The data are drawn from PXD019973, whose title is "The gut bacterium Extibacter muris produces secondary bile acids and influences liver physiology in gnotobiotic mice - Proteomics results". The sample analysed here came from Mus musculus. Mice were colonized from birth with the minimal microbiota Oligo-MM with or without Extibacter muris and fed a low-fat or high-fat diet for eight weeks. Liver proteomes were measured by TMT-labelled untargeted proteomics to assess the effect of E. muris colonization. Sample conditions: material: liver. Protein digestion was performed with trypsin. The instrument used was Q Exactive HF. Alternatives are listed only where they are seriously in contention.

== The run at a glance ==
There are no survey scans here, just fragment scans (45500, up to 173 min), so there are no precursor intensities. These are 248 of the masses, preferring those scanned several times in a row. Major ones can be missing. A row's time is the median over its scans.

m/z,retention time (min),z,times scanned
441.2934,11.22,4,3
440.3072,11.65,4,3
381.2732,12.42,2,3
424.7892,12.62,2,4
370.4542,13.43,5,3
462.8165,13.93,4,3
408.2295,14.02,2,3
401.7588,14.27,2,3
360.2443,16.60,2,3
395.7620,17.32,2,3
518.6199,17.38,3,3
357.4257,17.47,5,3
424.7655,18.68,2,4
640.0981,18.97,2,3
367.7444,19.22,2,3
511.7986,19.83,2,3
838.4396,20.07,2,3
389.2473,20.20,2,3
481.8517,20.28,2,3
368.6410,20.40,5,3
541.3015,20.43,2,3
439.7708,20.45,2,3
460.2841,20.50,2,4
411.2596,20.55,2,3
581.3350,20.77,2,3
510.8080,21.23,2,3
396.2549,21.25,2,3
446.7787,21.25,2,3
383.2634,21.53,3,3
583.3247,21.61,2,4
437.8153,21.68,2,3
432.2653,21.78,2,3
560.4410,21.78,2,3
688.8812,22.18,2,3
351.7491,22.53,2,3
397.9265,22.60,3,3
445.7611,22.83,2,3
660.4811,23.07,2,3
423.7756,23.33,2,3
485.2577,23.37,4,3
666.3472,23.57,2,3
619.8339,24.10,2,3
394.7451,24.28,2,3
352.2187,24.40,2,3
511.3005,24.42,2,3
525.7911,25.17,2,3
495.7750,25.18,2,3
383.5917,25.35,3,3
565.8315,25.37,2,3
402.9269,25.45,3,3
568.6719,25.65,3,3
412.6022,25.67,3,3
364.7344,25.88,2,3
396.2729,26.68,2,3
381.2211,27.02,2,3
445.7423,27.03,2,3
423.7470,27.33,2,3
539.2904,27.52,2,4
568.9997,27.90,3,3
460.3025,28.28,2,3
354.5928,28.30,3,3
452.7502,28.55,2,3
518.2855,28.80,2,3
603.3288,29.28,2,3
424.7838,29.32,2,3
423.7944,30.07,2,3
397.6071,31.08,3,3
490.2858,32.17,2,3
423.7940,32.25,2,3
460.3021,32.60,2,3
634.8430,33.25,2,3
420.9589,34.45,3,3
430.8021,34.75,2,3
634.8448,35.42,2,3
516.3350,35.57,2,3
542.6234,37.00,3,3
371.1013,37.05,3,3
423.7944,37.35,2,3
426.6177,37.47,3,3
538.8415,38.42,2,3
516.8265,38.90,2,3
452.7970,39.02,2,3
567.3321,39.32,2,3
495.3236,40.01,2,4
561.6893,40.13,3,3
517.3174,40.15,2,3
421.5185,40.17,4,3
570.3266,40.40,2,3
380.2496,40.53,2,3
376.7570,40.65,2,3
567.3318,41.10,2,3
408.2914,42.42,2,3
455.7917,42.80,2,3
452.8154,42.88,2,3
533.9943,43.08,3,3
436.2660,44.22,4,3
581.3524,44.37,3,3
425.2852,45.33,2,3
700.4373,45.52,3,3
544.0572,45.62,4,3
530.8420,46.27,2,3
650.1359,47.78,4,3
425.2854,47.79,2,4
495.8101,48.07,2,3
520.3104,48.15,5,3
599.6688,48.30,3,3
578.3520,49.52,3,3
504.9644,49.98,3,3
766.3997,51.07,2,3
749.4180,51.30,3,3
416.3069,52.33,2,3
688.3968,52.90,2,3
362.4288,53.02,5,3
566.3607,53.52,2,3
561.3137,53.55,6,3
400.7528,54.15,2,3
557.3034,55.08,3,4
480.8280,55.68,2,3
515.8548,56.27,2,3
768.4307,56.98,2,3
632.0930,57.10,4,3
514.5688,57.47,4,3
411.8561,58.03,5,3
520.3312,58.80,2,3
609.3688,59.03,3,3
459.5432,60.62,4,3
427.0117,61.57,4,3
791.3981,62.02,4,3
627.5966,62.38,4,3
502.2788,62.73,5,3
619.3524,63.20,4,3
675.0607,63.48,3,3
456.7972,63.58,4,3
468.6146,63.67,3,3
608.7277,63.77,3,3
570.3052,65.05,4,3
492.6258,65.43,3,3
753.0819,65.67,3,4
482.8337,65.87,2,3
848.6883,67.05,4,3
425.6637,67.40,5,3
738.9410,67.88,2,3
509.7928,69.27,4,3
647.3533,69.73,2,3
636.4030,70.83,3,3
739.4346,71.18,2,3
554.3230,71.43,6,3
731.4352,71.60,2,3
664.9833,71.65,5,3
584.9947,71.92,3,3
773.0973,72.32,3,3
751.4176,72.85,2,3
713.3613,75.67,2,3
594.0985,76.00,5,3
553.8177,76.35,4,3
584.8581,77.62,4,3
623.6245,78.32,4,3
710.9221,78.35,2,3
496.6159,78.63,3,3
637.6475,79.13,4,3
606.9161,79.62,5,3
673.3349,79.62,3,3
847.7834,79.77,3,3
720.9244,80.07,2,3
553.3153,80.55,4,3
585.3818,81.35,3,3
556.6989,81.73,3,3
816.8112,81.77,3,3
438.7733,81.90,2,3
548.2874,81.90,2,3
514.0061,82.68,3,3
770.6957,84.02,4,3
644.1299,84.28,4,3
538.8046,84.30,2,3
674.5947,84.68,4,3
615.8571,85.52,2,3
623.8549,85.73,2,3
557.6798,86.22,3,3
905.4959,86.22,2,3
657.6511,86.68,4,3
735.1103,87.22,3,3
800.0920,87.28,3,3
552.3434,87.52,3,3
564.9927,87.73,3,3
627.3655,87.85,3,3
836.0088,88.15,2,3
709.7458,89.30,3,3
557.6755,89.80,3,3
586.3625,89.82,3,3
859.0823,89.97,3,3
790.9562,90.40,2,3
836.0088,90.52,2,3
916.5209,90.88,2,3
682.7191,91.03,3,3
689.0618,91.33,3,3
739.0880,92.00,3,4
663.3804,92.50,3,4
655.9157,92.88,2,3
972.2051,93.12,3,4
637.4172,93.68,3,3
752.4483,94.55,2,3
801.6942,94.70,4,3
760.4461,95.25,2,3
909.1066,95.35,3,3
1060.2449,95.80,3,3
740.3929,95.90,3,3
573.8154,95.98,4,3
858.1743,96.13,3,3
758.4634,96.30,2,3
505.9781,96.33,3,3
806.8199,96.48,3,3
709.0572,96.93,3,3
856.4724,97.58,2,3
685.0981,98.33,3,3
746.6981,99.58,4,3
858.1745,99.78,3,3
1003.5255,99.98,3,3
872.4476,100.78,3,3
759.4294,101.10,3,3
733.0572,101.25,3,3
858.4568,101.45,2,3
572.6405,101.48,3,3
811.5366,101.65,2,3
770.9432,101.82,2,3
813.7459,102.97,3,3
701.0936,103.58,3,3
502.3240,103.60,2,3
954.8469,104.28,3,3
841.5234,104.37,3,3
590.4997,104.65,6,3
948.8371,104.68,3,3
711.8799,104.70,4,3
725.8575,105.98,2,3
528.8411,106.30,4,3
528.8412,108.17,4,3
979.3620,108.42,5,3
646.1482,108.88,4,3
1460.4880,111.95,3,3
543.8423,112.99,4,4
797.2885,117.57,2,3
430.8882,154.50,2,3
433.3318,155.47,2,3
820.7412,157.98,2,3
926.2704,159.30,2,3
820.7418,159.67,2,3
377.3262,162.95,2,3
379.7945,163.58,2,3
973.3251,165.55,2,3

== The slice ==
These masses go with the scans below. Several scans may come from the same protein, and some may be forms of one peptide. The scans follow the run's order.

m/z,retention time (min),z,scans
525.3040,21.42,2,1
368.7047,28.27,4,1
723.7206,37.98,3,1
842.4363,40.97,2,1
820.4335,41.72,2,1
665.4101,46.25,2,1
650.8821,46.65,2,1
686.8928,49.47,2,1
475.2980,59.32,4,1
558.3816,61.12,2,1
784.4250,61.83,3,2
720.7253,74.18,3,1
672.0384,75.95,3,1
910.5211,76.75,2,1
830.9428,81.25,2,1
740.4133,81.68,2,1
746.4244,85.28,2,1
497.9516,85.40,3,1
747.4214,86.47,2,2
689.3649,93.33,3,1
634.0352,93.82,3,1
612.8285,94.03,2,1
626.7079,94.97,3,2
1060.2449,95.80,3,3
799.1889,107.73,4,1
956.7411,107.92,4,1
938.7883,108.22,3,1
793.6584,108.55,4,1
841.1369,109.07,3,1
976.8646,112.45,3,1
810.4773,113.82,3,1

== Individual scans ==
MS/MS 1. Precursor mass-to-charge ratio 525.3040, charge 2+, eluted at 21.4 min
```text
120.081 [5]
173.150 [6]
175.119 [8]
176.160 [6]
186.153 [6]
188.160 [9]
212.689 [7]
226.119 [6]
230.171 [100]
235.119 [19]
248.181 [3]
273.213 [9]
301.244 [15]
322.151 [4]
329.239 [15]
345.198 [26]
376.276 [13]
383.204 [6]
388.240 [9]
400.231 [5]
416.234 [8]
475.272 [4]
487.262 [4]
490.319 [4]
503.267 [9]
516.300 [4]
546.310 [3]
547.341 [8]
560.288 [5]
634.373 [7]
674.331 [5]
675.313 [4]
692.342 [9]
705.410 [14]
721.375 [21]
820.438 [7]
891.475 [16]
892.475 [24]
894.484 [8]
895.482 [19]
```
Peak identities: {"175.12": "y1", "230.17": "cleaved tag", "301.24": "a1", "329.24": "b1", "383.20": "y3-NH3", "400.23": "y3", "487.26": "y4", "516.30": "p-H2O^2+", "721.38": "y6"}
Putative peptide: [+229.1629]-VPHSPQR
Assignment confidence: fairly high, 95%

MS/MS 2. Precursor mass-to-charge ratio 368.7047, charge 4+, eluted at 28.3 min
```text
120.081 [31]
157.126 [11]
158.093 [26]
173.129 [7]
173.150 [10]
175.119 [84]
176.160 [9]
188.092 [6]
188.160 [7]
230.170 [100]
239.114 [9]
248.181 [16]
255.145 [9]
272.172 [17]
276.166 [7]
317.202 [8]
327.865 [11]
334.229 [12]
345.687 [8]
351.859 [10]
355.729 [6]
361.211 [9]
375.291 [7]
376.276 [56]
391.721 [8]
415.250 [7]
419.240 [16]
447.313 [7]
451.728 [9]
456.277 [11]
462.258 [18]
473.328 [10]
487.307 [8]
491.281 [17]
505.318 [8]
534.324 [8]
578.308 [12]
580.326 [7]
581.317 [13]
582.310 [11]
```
Peak identities: {"120.08": "F immonium", "158.09": "y1-NH3", "175.12": "y1", "230.17": "cleaved tag", "255.15": "y2-NH3", "272.17": "y2", "317.20": "b1", "345.69": "y5^2+", "351.86": "b7^3+", "391.72": "b5^2+", "419.24": "y3", "451.73": "y7^2+", "456.28": "b2-NH3", "578.31": "y9^2+"}
Putative peptide: [+229.1629]-SRPPDRDFPR
Assignment confidence: high, 99%

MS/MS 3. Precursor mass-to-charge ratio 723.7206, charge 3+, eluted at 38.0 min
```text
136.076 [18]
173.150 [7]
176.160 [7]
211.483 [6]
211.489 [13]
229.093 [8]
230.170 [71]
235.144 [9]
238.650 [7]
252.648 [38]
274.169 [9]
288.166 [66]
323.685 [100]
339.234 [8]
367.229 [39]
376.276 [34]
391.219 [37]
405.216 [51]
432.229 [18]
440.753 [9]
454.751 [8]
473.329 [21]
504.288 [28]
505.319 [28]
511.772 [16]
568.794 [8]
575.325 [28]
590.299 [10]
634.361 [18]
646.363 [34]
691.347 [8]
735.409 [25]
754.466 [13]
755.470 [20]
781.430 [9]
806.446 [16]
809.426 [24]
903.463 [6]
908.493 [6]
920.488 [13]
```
Peak identities: {"136.08": "Y immonium", "229.09": "internal-NN", "230.17": "cleaved tag", "252.65": "b2^2+", "288.17": "b3^2+", "323.69": "b4^2+", "339.23": "a1", "367.23": "b1", "376.28": "y1", "405.22": "b5^2+", "454.75": "b6^2+", "504.29": "b2", "505.32": "y2", "511.77": "b7^2+", "568.79": "b8^2+", "575.33": "b3", "634.36": "y3", "646.36": "b4", "735.41": "y4", "781.43": "a5", "806.45": "y5", "809.43": "b5", "903.46": "y6-NH3", "908.49": "b6", "920.49": "y6"}
Putative peptide: [+229.1629]-HHAAYVNNLNATEEK[+229.1629]
Assignment confidence: high, 99%

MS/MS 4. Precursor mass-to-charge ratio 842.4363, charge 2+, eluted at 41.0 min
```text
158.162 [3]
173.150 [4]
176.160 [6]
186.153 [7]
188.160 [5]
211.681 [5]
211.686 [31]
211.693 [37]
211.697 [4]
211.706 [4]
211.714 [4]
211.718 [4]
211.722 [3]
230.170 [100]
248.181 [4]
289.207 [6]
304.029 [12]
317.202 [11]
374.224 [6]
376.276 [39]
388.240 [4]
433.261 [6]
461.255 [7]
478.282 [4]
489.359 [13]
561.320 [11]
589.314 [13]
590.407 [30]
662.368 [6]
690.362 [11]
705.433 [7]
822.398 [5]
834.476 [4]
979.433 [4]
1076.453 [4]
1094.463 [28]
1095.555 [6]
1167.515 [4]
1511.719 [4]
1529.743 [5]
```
Peak identities: {"230.17": "cleaved tag", "289.21": "a1", "317.20": "b1", "374.22": "b2", "376.28": "y1", "433.26": "a3", "461.26": "b3", "489.36": "y2", "561.32": "a4", "589.31": "b4", "590.41": "y3", "662.37": "a5", "690.36": "b5", "705.43": "y4", "834.48": "y5", "979.43": "b7", "1076.45": "b8-H2O", "1094.46": "b8", "1095.56": "y7"}
Putative peptide: [+229.1629]-SGSQTC[+57.0215]EDTLK[+229.1629]
Assignment confidence: high, 99%

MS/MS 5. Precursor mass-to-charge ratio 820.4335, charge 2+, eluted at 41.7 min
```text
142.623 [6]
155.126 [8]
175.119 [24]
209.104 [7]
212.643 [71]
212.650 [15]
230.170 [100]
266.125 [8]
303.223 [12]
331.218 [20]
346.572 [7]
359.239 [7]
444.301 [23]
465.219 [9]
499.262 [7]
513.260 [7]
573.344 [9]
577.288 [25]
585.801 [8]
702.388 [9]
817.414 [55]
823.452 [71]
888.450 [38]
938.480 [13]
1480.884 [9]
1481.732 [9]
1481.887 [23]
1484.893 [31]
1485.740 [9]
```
Peak identities: {"175.12": "y1", "209.10": "internal-AH", "230.17": "cleaved tag", "266.13": "internal-HQ", "303.22": "a1", "331.22": "b1", "359.24": "y3", "444.30": "b2", "465.22": "internal-AHQQ", "513.26": "b7^2+", "573.34": "b3", "577.29": "b8^2+", "702.39": "b4", "817.41": "b5", "823.45": "y7", "888.45": "b6", "938.48": "y8"}
Putative peptide: [+229.1629]-TLEEDAHQQIAR
Assignment confidence: high, 99%

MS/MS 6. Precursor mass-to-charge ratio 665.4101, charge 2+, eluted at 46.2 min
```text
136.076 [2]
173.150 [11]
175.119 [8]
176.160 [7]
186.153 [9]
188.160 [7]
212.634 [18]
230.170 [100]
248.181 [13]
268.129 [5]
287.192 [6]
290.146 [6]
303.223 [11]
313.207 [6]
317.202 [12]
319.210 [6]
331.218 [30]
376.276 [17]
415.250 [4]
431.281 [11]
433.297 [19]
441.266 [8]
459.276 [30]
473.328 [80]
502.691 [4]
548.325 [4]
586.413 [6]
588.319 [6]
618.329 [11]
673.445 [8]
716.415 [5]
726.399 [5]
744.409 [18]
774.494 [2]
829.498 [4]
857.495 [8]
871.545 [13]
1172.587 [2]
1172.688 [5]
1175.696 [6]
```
Peak identities: {"230.17": "cleaved tag", "303.22": "a1", "331.22": "b1", "376.28": "y1", "431.28": "a2", "441.27": "b2-H2O", "459.28": "b2", "473.33": "y2", "586.41": "y3", "673.45": "y4", "716.42": "a5", "726.40": "b5-H2O", "744.41": "b5", "774.49": "y5", "829.50": "a6", "857.50": "b6", "871.55": "y6"}
Putative peptide: [+229.1629]-TQPTSLPK[+229.1629]
Assignment confidence: high, 99%

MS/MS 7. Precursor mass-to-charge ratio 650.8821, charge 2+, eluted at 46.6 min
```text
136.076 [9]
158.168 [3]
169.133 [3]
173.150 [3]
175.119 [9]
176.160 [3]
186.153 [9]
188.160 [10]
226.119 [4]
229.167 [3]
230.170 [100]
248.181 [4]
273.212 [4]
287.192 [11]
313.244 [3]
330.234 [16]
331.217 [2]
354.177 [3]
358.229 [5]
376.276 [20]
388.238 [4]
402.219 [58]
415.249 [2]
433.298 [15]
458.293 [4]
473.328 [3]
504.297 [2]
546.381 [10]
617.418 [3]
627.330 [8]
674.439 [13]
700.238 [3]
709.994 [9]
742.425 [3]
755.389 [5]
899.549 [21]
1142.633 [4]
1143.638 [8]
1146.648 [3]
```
Peak identities: {"226.12": "internal-PQ", "230.17": "cleaved tag", "287.19": "b1", "354.18": "internal-PQGA", "376.28": "y1", "402.22": "b2", "433.30": "y2", "546.38": "y3", "617.42": "y4", "627.33": "b4", "674.44": "y5", "755.39": "b6", "899.55": "y7"}
Putative peptide: [+229.1629]-GDPQGALGK[+229.1629]
Assignment confidence: high, 99%

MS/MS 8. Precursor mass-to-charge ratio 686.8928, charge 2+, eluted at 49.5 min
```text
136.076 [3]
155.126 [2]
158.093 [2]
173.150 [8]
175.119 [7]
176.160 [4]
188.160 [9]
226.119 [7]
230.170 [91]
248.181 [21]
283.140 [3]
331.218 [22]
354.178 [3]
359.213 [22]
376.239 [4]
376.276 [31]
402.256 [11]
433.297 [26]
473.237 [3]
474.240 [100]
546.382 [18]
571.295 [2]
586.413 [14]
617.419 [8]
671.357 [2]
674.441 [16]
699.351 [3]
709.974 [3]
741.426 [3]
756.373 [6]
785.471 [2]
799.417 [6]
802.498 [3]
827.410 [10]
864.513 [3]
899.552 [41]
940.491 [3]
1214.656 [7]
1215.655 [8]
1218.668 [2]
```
Peak identities: {"226.12": "internal-PQ", "230.17": "cleaved tag", "283.14": "internal-PQG", "331.22": "a1", "354.18": "internal-PQGA", "359.21": "b1", "376.28": "y1", "433.30": "y2", "474.24": "b2", "546.38": "y3", "571.30": "b3", "617.42": "y4", "671.36": "a4", "674.44": "y5", "699.35": "b4", "756.37": "b5", "785.47": "y6-NH3", "799.42": "a6", "802.50": "y6", "827.41": "b6", "899.55": "y7", "940.49": "b7"}
Putative peptide: [+229.1629]-EDPQGALGK[+229.1629]
Assignment confidence: high, 99%

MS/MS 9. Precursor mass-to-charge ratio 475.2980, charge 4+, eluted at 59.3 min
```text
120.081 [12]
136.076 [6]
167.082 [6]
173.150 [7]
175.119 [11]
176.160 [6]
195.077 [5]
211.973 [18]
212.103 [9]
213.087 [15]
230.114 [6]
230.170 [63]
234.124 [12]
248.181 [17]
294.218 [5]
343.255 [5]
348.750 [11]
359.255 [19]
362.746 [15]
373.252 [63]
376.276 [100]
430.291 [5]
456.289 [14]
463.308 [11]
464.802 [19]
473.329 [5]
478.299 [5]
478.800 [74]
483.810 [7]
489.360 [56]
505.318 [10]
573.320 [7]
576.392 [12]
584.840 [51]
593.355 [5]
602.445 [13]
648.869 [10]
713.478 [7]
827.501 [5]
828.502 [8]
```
Peak identities: {"212.10": "internal-PN", "213.09": "internal-PD", "230.17": "cleaved tag", "373.25": "b3^2+", "376.28": "y1", "478.80": "b5^2+", "489.36": "y2", "584.84": "b7^2+", "602.45": "y3", "648.87": "b8^2+", "713.48": "y4-NH3", "828.50": "y5-NH3"}
Putative peptide: [+229.1629]-TGK[+229.1629]PNPDQLLK[+229.1629]
Assignment confidence: high, 99%

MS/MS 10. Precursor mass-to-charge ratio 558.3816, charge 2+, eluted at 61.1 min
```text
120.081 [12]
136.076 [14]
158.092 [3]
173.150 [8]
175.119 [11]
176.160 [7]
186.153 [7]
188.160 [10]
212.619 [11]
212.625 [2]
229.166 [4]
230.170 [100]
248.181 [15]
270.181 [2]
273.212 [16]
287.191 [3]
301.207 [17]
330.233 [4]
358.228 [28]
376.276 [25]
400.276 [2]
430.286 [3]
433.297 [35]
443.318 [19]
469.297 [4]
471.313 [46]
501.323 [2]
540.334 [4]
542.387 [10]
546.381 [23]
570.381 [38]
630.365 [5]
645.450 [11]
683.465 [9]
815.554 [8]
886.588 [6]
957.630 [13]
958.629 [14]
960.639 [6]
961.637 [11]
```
Peak identities: {"230.17": "cleaved tag", "270.18": "internal-GLV", "273.21": "a1", "301.21": "b1", "330.23": "a2", "358.23": "b2", "376.28": "y1", "433.30": "y2", "443.32": "a3", "471.31": "b3", "542.39": "a4", "546.38": "y3", "570.38": "b4", "645.45": "y4", "683.47": "b5", "815.55": "y6"}
Putative peptide: [+229.1629]-AGLVIGK[+229.1629]
Assignment confidence: high, 99%

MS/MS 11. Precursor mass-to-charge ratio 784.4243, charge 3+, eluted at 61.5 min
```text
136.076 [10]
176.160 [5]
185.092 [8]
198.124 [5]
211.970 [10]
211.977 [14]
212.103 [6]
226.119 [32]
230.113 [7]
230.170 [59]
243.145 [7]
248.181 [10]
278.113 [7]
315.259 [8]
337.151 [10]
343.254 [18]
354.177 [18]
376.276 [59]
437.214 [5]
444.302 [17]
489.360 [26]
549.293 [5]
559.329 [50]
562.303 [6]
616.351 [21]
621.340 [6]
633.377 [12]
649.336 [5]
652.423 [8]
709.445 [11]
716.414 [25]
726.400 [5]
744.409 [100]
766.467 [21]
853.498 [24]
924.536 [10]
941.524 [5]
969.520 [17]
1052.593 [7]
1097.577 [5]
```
Peak identities: {"136.08": "Y immonium", "198.12": "internal-QP-CO", "212.10": "internal-QT-H2O", "226.12": "internal-QP", "230.11": "internal-QT", "230.17": "cleaved tag", "278.11": "internal-GGY", "315.26": "a1", "343.25": "b1", "354.18": "internal-QPQ", "376.28": "y1", "444.30": "b2", "489.36": "y2", "559.33": "b3", "616.35": "b4", "652.42": "y3", "709.45": "y4", "716.41": "a5", "726.40": "b5-H2O", "744.41": "b5", "766.47": "y5", "853.50": "y6", "924.54": "y7", "941.52": "a7", "969.52": "b7", "1052.59": "y9", "1097.58": "b8"}
Putative peptide: [+229.1629]-ITN[+0.9840]GQPQQTTGAASGGYIK[+229.1629]
Assignment confidence: high, 99%

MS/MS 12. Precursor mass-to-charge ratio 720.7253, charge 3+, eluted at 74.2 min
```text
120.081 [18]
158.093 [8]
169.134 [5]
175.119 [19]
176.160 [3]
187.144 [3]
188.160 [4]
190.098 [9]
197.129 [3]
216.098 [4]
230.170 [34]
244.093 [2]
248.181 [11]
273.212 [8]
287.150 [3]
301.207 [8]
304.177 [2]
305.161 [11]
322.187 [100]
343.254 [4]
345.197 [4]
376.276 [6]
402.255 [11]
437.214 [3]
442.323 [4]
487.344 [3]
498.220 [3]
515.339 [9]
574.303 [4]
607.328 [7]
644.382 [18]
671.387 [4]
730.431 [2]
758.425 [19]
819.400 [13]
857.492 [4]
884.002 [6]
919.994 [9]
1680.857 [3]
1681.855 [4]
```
Peak identities: {"120.08": "F immonium", "158.09": "y1-NH3", "169.13": "internal-PV-CO", "175.12": "y1", "197.13": "internal-PV", "216.10": "internal-TN", "230.17": "cleaved tag", "244.09": "internal-EN", "273.21": "a1", "301.21": "b1", "304.18": "y2-H2O", "305.16": "y2-NH3", "322.19": "y2", "402.26": "b2", "437.21": "y3", "487.34": "a3", "498.22": "internal-PVGED", "515.34": "b3", "644.38": "b4", "671.39": "b10^2+", "730.43": "a5", "758.43": "b5", "819.40": "y7", "857.49": "b6", "919.99": "b15^2+"}
Putative peptide: [+229.1629]-ATLENVTNLRPVGEDFR
Assignment confidence: high, 99%

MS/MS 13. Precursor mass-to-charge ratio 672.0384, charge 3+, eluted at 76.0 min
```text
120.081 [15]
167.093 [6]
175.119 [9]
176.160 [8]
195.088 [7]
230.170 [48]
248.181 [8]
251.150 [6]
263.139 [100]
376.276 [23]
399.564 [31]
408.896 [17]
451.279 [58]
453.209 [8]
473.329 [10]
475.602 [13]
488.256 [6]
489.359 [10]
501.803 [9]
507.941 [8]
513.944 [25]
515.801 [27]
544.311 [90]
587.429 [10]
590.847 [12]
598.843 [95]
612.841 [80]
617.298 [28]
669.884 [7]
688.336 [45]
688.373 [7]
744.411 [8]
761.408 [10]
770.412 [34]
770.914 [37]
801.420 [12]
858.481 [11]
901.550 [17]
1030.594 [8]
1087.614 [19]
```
Peak identities: {"120.08": "F immonium", "167.09": "internal-GH-CO", "195.09": "internal-GH", "230.17": "cleaved tag", "251.15": "internal-HL", "263.14": "y2", "451.28": "b4^2+", "453.21": "internal-HLSD", "515.80": "b5^2+", "544.31": "b6^2+", "587.43": "b1", "612.84": "b7^2+", "761.41": "b10-H2O^2+", "770.41": "b10^2+", "770.91": "b10^2+ 13C", "901.55": "b4", "1030.59": "b5", "1087.61": "b6"}
Putative peptide: [+229.1629]-K[+229.1629]AQDEGHLSDIVPF
Assignment confidence: high, 99%

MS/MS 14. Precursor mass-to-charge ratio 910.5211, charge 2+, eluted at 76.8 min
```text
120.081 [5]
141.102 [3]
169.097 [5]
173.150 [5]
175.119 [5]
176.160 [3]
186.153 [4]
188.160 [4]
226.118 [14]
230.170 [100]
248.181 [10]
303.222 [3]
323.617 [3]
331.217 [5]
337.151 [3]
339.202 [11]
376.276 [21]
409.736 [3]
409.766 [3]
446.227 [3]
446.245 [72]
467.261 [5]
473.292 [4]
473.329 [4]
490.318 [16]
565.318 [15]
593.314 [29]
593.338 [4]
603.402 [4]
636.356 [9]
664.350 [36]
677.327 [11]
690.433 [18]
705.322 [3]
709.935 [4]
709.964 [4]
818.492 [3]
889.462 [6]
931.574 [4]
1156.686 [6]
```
Peak identities: {"120.08": "F immonium", "141.10": "internal-AP-CO", "169.10": "internal-AP", "226.12": "internal-PQ", "230.17": "cleaved tag", "303.22": "a1", "331.22": "b1", "339.20": "internal-PQL", "376.28": "y1", "446.25": "b2", "467.26": "internal-PQLQ", "473.29": "y2-NH3", "490.32": "y2", "565.32": "a3", "593.31": "b3", "603.40": "y3", "636.36": "a4", "664.35": "b4", "690.43": "y4", "818.49": "y5", "889.46": "b6", "931.57": "y6", "1156.69": "y8"}
Putative peptide: [+229.1629]-TDFAPQLQSLNK[+229.1629]
Assignment confidence: high, 99%

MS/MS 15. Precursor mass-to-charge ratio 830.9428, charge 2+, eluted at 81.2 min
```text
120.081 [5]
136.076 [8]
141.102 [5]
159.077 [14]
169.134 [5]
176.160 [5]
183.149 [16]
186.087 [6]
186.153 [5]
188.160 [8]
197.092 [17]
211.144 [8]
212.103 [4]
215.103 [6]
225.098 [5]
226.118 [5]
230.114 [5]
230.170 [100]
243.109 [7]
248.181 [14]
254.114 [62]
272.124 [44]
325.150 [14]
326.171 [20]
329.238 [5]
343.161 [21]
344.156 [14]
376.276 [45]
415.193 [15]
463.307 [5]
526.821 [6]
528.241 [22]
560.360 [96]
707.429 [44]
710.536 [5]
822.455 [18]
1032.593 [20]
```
Peak identities: {"120.08": "F immonium", "159.08": "internal-TG", "183.15": "internal-PL-CO", "186.09": "internal-AN", "197.09": "b2-H2O", "211.14": "internal-PL", "212.10": "internal-TGA-H2O", "215.10": "b2", "230.11": "internal-TGA", "230.17": "cleaved tag", "243.11": "internal-GAN", "254.11": "b3-H2O", "272.12": "b3", "325.15": "b4-H2O", "326.17": "internal-PLD", "343.16": "b4", "344.16": "internal-TGAN", "376.28": "y1", "463.31": "y2", "528.24": "b6", "560.36": "y3", "707.43": "y4", "822.46": "y5", "1032.59": "y7"}
Putative peptide: [+42.0106]-ATGANATPLDFPSK[+229.1629]
Assignment confidence: high, 99%

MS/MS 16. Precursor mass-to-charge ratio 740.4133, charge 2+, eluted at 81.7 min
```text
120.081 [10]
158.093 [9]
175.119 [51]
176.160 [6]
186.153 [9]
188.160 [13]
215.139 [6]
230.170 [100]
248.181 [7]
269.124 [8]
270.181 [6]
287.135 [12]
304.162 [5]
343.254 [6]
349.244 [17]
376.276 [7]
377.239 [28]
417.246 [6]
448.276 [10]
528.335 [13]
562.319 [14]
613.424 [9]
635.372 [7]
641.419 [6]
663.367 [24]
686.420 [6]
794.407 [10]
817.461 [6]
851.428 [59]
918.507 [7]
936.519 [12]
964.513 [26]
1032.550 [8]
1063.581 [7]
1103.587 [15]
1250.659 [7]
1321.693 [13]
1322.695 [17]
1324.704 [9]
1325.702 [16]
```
Peak identities: {"120.08": "F immonium", "158.09": "y1-NH3", "175.12": "y1", "230.17": "cleaved tag", "270.18": "internal-GLV", "287.14": "y2-NH3", "304.16": "y2", "349.24": "a1", "377.24": "b1", "417.25": "y3", "448.28": "b2", "562.32": "b3", "635.37": "a4", "663.37": "b4", "686.42": "y6", "794.41": "b5", "817.46": "y7", "851.43": "b6", "918.51": "y8", "936.52": "a7", "964.51": "b7", "1032.55": "y9", "1063.58": "b8", "1103.59": "y10"}
Putative peptide: [+229.1629]-FANTMGLVIER
Assignment confidence: high, 99%

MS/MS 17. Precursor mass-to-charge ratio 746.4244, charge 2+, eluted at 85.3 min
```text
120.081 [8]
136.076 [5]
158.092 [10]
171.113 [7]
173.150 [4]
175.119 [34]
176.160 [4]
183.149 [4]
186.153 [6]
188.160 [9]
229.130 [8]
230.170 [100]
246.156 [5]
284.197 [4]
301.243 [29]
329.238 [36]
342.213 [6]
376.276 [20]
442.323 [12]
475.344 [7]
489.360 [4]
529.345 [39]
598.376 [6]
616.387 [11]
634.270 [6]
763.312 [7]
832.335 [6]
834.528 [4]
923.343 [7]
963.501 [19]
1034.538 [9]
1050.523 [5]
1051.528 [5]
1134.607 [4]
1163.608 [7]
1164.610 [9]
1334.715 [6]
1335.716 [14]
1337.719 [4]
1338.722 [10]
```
Peak identities: {"158.09": "y1-NH3", "171.11": "internal-AV", "175.12": "y1", "229.13": "y2-NH3", "230.17": "cleaved tag", "246.16": "y2", "284.20": "internal-AVL", "301.24": "a1", "329.24": "b1", "342.21": "y3-NH3", "442.32": "b2", "598.38": "b4-H2O", "616.39": "b4", "963.50": "b7", "1034.54": "b8", "1050.52": "y10", "1051.53": "y10 13C", "1163.61": "y11", "1164.61": "y11 13C"}
Putative peptide: [+229.1629]-VLSSMTDAVLAR
Assignment confidence: high, 99%

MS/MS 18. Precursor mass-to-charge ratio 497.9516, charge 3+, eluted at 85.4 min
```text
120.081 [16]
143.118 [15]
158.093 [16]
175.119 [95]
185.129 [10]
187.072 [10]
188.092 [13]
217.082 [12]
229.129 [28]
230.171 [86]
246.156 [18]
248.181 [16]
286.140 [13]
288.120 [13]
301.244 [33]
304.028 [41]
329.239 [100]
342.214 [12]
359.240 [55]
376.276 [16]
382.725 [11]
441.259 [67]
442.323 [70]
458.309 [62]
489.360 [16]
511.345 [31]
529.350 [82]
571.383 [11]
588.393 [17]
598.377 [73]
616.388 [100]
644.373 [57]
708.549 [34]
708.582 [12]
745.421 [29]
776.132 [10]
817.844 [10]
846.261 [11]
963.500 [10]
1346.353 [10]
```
The same neutral mass as scan 17, at another charge and at about the same time. The peaks in common include that scan's b1, b2, b4, b7, y1 and y2.
Peak identities: {"158.09": "y1-NH3", "175.12": "y1", "185.13": "internal-LA", "187.07": "internal-DA", "217.08": "internal-TD", "229.13": "y2-NH3", "230.17": "cleaved tag", "246.16": "y2", "286.14": "internal-DAV", "288.12": "internal-TDA", "301.24": "a1", "329.24": "b1", "342.21": "y3-NH3", "359.24": "y3", "442.32": "b2", "458.31": "y4", "511.35": "b3-H2O", "529.35": "b3", "588.39": "a4", "598.38": "b4-H2O", "616.39": "b4", "644.37": "y6", "745.42": "y7", "963.50": "b7"}
Putative peptide: [+229.1629]-VLSSMTDAVLAR
Assignment confidence: high, 99%

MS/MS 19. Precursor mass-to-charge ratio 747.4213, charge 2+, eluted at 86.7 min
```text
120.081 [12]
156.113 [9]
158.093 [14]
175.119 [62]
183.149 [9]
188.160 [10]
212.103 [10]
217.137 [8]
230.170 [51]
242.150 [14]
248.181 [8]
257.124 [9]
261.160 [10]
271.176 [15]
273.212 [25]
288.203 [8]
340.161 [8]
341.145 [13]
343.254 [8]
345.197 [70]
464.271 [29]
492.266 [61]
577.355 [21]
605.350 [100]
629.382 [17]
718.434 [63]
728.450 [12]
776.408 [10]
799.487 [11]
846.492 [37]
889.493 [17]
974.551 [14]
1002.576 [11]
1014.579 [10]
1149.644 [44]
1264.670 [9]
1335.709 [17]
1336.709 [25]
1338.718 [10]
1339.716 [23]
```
Peak identities: {"120.08": "F immonium", "158.09": "y1-NH3", "175.12": "y1", "230.17": "cleaved tag", "242.15": "internal-LQ", "257.12": "internal-QQ", "261.16": "internal-FL", "271.18": "y2-NH3", "288.20": "y2", "345.20": "b1", "464.27": "a2", "492.27": "b2", "577.36": "a3", "605.35": "b3", "718.43": "b4", "776.41": "y6", "846.49": "b5", "889.49": "y7", "974.55": "b6", "1002.58": "y8", "1149.64": "y9"}
Putative peptide: [+229.1629]-DFLLQQTMLR
Assignment confidence: high, 99%

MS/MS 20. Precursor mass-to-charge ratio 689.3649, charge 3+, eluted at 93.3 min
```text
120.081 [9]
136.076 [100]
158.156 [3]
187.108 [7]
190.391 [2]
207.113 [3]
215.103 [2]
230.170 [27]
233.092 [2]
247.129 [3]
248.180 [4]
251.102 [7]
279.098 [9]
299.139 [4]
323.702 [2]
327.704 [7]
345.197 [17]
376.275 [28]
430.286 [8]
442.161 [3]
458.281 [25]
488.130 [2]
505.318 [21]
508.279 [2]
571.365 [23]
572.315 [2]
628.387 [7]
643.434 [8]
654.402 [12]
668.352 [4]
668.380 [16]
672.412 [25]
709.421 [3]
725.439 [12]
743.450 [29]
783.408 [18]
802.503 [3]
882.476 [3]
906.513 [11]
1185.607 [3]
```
Peak identities: {"136.08": "Y immonium", "187.11": "internal-DV-CO", "215.10": "internal-DV", "230.17": "cleaved tag", "251.10": "internal-YD-CO", "279.10": "internal-YD", "345.20": "b1", "376.28": "y1", "430.29": "a2", "442.16": "internal-YYD", "458.28": "b2", "505.32": "y2", "571.37": "b3", "654.40": "b4-H2O", "668.38": "y3", "672.41": "b4", "725.44": "b5-H2O", "743.45": "b5", "783.41": "y4", "882.48": "y5", "906.51": "b6"}
Putative peptide: [+229.1629]-DLLTAYYDVDYEK[+229.1629]
Assignment confidence: high, 99%

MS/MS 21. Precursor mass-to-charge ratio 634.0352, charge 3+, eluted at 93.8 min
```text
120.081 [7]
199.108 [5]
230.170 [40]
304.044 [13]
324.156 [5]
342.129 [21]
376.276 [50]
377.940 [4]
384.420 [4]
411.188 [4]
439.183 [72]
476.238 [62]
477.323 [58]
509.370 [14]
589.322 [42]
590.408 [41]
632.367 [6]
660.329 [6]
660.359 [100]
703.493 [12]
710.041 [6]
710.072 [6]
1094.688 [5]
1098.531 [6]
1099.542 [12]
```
Peak identities: {"230.17": "cleaved tag", "324.16": "internal-PPE", "342.13": "internal-PED", "376.28": "y1", "439.18": "internal-PPED", "476.24": "b2", "477.32": "y2", "589.32": "b3", "590.41": "y3", "632.37": "a4", "660.36": "b4", "703.49": "y4", "1098.53": "b8"}
Putative peptide: [+229.1629]-MDLAPPEDVLLTK[+229.1629]
Assignment confidence: high, 99%

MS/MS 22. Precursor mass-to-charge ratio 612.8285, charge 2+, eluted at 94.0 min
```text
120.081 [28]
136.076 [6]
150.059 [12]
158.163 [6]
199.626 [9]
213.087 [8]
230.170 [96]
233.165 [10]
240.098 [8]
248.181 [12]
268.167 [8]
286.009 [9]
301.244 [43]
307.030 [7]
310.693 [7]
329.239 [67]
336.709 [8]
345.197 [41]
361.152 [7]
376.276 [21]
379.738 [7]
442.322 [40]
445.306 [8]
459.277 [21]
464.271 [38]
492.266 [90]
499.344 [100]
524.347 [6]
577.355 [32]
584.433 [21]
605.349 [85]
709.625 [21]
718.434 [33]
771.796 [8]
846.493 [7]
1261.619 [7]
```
Against scan 19, this peptide measures about 269.19 Da lighter. Shared peaks include scan 19's b1, b2, b3, b4 and b5.
Peak identities: {"120.08": "F immonium", "150.06": "y1", "230.17": "cleaved tag", "345.20": "b1", "361.15": "y3-H2O", "464.27": "a2", "492.27": "b2", "577.36": "a3", "605.35": "b3", "718.43": "b4", "846.49": "b5"}
Putative peptide: [+229.1629]-DFLLQQTM
Assignment confidence: high, 98%

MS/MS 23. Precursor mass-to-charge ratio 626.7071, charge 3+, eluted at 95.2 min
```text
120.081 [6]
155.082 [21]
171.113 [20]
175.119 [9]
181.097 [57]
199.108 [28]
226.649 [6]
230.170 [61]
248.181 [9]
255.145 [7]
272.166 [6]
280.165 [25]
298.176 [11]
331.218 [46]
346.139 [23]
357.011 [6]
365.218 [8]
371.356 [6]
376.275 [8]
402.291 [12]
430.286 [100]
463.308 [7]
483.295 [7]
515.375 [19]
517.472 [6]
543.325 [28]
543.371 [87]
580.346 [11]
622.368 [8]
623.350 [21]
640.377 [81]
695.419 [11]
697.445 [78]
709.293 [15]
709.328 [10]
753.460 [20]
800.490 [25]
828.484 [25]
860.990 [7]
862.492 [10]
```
Peak identities: {"155.08": "internal-PG", "171.11": "internal-GL", "175.12": "y1", "181.10": "internal-PT-H2O", "199.11": "internal-PT", "230.17": "cleaved tag", "272.17": "y5^2+", "280.17": "internal-PTV-H2O", "298.18": "internal-PTV", "331.22": "b1", "365.22": "internal-IPPG", "402.29": "a2", "430.29": "b2", "515.38": "a3", "543.33": "y5", "543.37": "b3", "622.37": "y6-H2O", "623.35": "y6-NH3", "640.38": "y6", "697.45": "b5", "753.46": "y7", "800.49": "a6", "828.48": "b6"}
Putative peptide: [+229.1629]-TVIPGMPTVIPPGLTR
Assignment confidence: high, 99%

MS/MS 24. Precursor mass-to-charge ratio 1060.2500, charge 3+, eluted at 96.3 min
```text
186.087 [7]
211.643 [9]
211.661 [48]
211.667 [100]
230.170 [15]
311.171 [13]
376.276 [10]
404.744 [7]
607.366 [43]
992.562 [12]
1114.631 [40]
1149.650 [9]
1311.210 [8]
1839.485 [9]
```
Peak identities: nothing assigned
Putative peptide: unassigned

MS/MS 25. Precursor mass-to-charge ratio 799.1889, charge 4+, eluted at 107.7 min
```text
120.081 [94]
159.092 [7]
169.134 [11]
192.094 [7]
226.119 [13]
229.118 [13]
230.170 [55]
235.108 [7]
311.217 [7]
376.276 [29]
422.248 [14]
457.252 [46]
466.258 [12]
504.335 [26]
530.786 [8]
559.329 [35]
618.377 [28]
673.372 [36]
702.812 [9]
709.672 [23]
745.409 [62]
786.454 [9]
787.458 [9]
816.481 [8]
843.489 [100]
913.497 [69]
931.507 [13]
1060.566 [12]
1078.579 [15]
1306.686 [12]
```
Peak identities: nothing assigned
Putative peptide: unknown

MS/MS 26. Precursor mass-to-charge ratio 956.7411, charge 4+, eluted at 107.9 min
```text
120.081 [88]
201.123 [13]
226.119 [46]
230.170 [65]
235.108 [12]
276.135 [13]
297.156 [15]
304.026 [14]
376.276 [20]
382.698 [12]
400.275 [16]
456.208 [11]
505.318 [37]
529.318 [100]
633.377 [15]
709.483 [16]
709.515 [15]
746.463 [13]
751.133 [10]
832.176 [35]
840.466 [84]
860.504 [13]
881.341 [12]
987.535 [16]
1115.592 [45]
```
Peak identities: {"120.08": "F immonium", "201.12": "internal-TV", "226.12": "internal-QP", "230.17": "cleaved tag", "235.11": "internal-FS", "276.14": "internal-FQ", "297.16": "internal-PQA", "376.28": "y1", "400.28": "b2", "505.32": "y2", "529.32": "b3", "633.38": "y3", "746.46": "y4", "840.47": "b6", "860.50": "y5", "987.54": "b7", "1115.59": "b8"}
Putative peptide: [+229.1629]-GLEPVDFQPQAGFAADGVESGTVFSDINLQEK[+229.1629]
Assignment confidence: fairly high, 90%

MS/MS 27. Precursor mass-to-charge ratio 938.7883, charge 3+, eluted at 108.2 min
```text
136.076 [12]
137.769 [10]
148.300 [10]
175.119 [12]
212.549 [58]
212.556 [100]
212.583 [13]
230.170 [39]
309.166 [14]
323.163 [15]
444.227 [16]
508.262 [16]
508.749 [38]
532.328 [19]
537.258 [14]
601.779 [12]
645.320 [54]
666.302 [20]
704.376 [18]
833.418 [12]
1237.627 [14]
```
Peak identities: {"136.08": "Y immonium", "175.12": "y1", "230.17": "cleaved tag", "323.16": "b3^2+", "444.23": "b5^2+", "508.26": "b2", "508.75": "b6^2+", "532.33": "y4", "537.26": "b7^2+", "601.78": "b8^2+", "645.32": "b3", "666.30": "b9^2+", "704.38": "y6", "833.42": "y7", "1237.63": "y10"}
Putative peptide: [+229.1629]-DYHIEEGEEVFYQLEGDMILR
Assignment confidence: high, 99%

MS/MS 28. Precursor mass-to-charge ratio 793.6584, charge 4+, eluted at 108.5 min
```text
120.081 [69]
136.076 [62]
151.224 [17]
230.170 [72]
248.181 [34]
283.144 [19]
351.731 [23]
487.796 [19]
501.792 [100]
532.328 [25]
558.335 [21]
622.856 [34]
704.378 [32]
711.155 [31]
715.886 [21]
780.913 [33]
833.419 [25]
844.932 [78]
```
Against scan 27, this peptide measures about 357.26 Da heavier. Shared peaks include scan 27's y4, y6 and y7. Moved by the same mass, divided by the ion's charge: scan 27's b3^2+ to 501.79 (b4^2+ here), b5^2+ to 622.86 (b6^2+ here), b7^2+ to 715.89 (b8^2+ here), b9^2+ to 844.93 (b10^2+ here).
Peak identities: {"120.08": "F immonium", "136.08": "Y immonium", "230.17": "cleaved tag", "351.73": "b2^2+", "501.79": "b4^2+", "532.33": "y4", "558.34": "b5^2+", "622.86": "b6^2+", "704.38": "y6", "715.89": "b8^2+", "833.42": "y7", "844.93": "b10^2+"}
Putative peptide: [+229.1629]-K[+229.1629]DYHIEEGEEVFYQLEGDMILR
Assignment confidence: fairly high, 90%

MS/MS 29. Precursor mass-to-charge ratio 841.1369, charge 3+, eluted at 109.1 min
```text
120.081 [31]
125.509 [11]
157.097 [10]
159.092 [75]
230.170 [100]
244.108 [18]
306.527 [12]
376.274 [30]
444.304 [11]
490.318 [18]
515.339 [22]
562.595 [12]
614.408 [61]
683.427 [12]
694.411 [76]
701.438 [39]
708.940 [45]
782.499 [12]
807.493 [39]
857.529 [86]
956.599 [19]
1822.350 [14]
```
Peak identities: {"120.08": "F immonium", "157.10": "internal-VG", "159.09": "W immonium", "230.17": "cleaved tag", "244.11": "internal-GW", "376.27": "y1", "444.30": "b2", "490.32": "y2", "515.34": "b3", "614.41": "b4", "683.43": "b5-H2O", "694.41": "y4", "701.44": "b5", "782.50": "b6-H2O", "807.49": "y5", "857.53": "b7", "956.60": "b8"}
Putative peptide: [+229.1629]-LTAVSVGVQGSGWGWLGFNK[+229.1629]
Assignment confidence: high, 99%

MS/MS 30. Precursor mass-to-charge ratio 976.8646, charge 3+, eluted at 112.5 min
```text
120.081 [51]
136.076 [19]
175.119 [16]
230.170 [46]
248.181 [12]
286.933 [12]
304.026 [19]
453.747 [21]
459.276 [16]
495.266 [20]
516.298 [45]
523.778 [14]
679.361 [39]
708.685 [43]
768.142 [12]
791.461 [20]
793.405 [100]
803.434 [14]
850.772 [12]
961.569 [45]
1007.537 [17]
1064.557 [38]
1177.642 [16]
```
Peak identities: {"120.08": "F immonium", "136.08": "Y immonium", "175.12": "y1", "230.17": "cleaved tag", "459.28": "b3", "516.30": "b4", "679.36": "b5", "791.46": "y7", "793.41": "b6", "961.57": "y9", "1007.54": "b8", "1064.56": "b9", "1177.64": "b10"}
Putative peptide: [+229.1629]-SAAGYNLTGLFVGSEGTLGIITSTTLR
Assignment confidence: fairly high, 90%

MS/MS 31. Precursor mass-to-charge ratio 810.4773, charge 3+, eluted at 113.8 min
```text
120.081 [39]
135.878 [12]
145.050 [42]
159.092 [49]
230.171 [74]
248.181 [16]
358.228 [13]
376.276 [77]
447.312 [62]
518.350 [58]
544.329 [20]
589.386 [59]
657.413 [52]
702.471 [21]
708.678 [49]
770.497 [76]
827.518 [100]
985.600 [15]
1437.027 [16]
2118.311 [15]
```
Peak identities: {"159.09": "W immonium", "230.17": "cleaved tag", "358.23": "b1", "376.28": "y1", "447.31": "y2", "518.35": "y3", "544.33": "b3", "589.39": "y4", "657.41": "b4", "702.47": "y5", "770.50": "b5", "827.52": "b6"}
Putative peptide: [+229.1629]-QVSLLGWSDGGITALIAAAK[+229.1629]
Assignment confidence: high, 99%

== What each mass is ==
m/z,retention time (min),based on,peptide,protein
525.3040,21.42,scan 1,[+229.1629]-VPHSPQR,Haao
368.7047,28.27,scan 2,[+229.1629]-SRPPDRDFPR,Bphl
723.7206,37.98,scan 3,[+229.1629]-HHAAYVNNLNATEEK[+229.1629],Sod2
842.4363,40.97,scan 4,[+229.1629]-SGSQTC[+57.0215]EDTLK[+229.1629],Mbl1
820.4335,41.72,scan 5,[+229.1629]-TLEEDAHQQIAR,Pbld1
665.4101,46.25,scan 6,[+229.1629]-TQPTSLPK[+229.1629],Map4
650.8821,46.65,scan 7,[+229.1629]-GDPQGALGK[+229.1629],Eppk1
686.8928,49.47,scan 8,[+229.1629]-EDPQGALGK[+229.1629],Eppk1
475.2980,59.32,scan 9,[+229.1629]-TGK[+229.1629]PNPDQLLK[+229.1629],Haao
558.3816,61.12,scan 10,[+229.1629]-AGLVIGK[+229.1629],Khsrp (or a close relative)
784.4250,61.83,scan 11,[+229.1629]-ITN[+0.9840]GQPQQTTGAASGGYIK[+229.1629],Snap23
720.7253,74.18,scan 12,[+229.1629]-ATLENVTNLRPVGEDFR,Czib
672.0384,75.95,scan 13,[+229.1629]-K[+229.1629]AQDEGHLSDIVPF,Hadhb
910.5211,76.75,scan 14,[+229.1629]-TDFAPQLQSLNK[+229.1629],Bphl
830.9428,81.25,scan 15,[+42.0106]-ATGANATPLDFPSK[+229.1629],Sf1
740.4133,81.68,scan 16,[+229.1629]-FANTMGLVIER,Haao
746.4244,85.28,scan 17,[+229.1629]-VLSSMTDAVLAR,Otc
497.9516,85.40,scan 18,[+229.1629]-VLSSMTDAVLAR,Otc
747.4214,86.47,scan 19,[+229.1629]-DFLLQQTMLR,Glo1
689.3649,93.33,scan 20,[+229.1629]-DLLTAYYDVDYEK[+229.1629],Pdia3
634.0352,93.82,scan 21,[+229.1629]-MDLAPPEDVLLTK[+229.1629],Map4
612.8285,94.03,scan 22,[+229.1629]-DFLLQQTM,Glo1
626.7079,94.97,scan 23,[+229.1629]-TVIPGMPTVIPPGLTR,Sf1
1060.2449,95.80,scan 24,unassigned,-
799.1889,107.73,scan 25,unassigned,-
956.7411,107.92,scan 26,[+229.1629]-GLEPVDFQPQAGFAADGVESGTVFSDINLQEK[+229.1629],Czib
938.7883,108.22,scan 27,[+229.1629]-DYHIEEGEEVFYQLEGDMILR,Haao
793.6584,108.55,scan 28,[+229.1629]-K[+229.1629]DYHIEEGEEVFYQLEGDMILR,Haao
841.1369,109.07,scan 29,[+229.1629]-LTAVSVGVQGSGWGWLGFNK[+229.1629],Sod2
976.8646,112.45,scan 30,[+229.1629]-SAAGYNLTGLFVGSEGTLGIITSTTLR,Ldhd
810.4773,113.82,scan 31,[+229.1629]-QVSLLGWSDGGITALIAAAK[+229.1629],Bphl

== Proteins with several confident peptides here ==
- Scans 1, 9, 16, 27 and 28: 5 peptides of 3-hydroxyanthranilate 3,4-dioxygenase (Haao, Q78JT3). These scans cover residues 44-65, 89-106 and 156-166 of its 286 residues.
- Scans 2, 14 and 31: 3 peptides of Serine hydrolase BPHL (Bphl, Q8R164). These scans cover residues 75-86, 102-111 and 132-151 of its 291 residues.
- Scans 3 and 29: 2 peptides of Superoxide dismutase [Mn], mitochondrial (Sod2, P09671). These scans cover residues 54-68 and 135-154 of its 222 residues.
- Scans 6 and 21: 2 peptides of Microtubule-associated protein 4 (Map4, P27546). These scans cover residues 357-369 and 690-697 of its 1125 residues.
- Scans 7 and 8: 2 peptides of Epiplakin (Eppk1, Q8R0W0). These scans cover residues 2511-2519 and 6116-6124 of its 6548 residues.
- Scans 12 and 26: 2 peptides of CXXC motif containing zinc binding protein (Czib, Q8BHG2). These scans cover residues 10-26 and 104-135 of its 160 residues.
- Scans 15 and 23: 2 peptides of Splicing factor 1 (Sf1, Q64213). These scans cover residues 2-15 and 31-46 of its 653 residues.
- Scans 19 and 22: 2 peptides of Lactoylglutathione lyase (Glo1, Q9CPU0). These scans cover residues 29-38 of its 184 residues.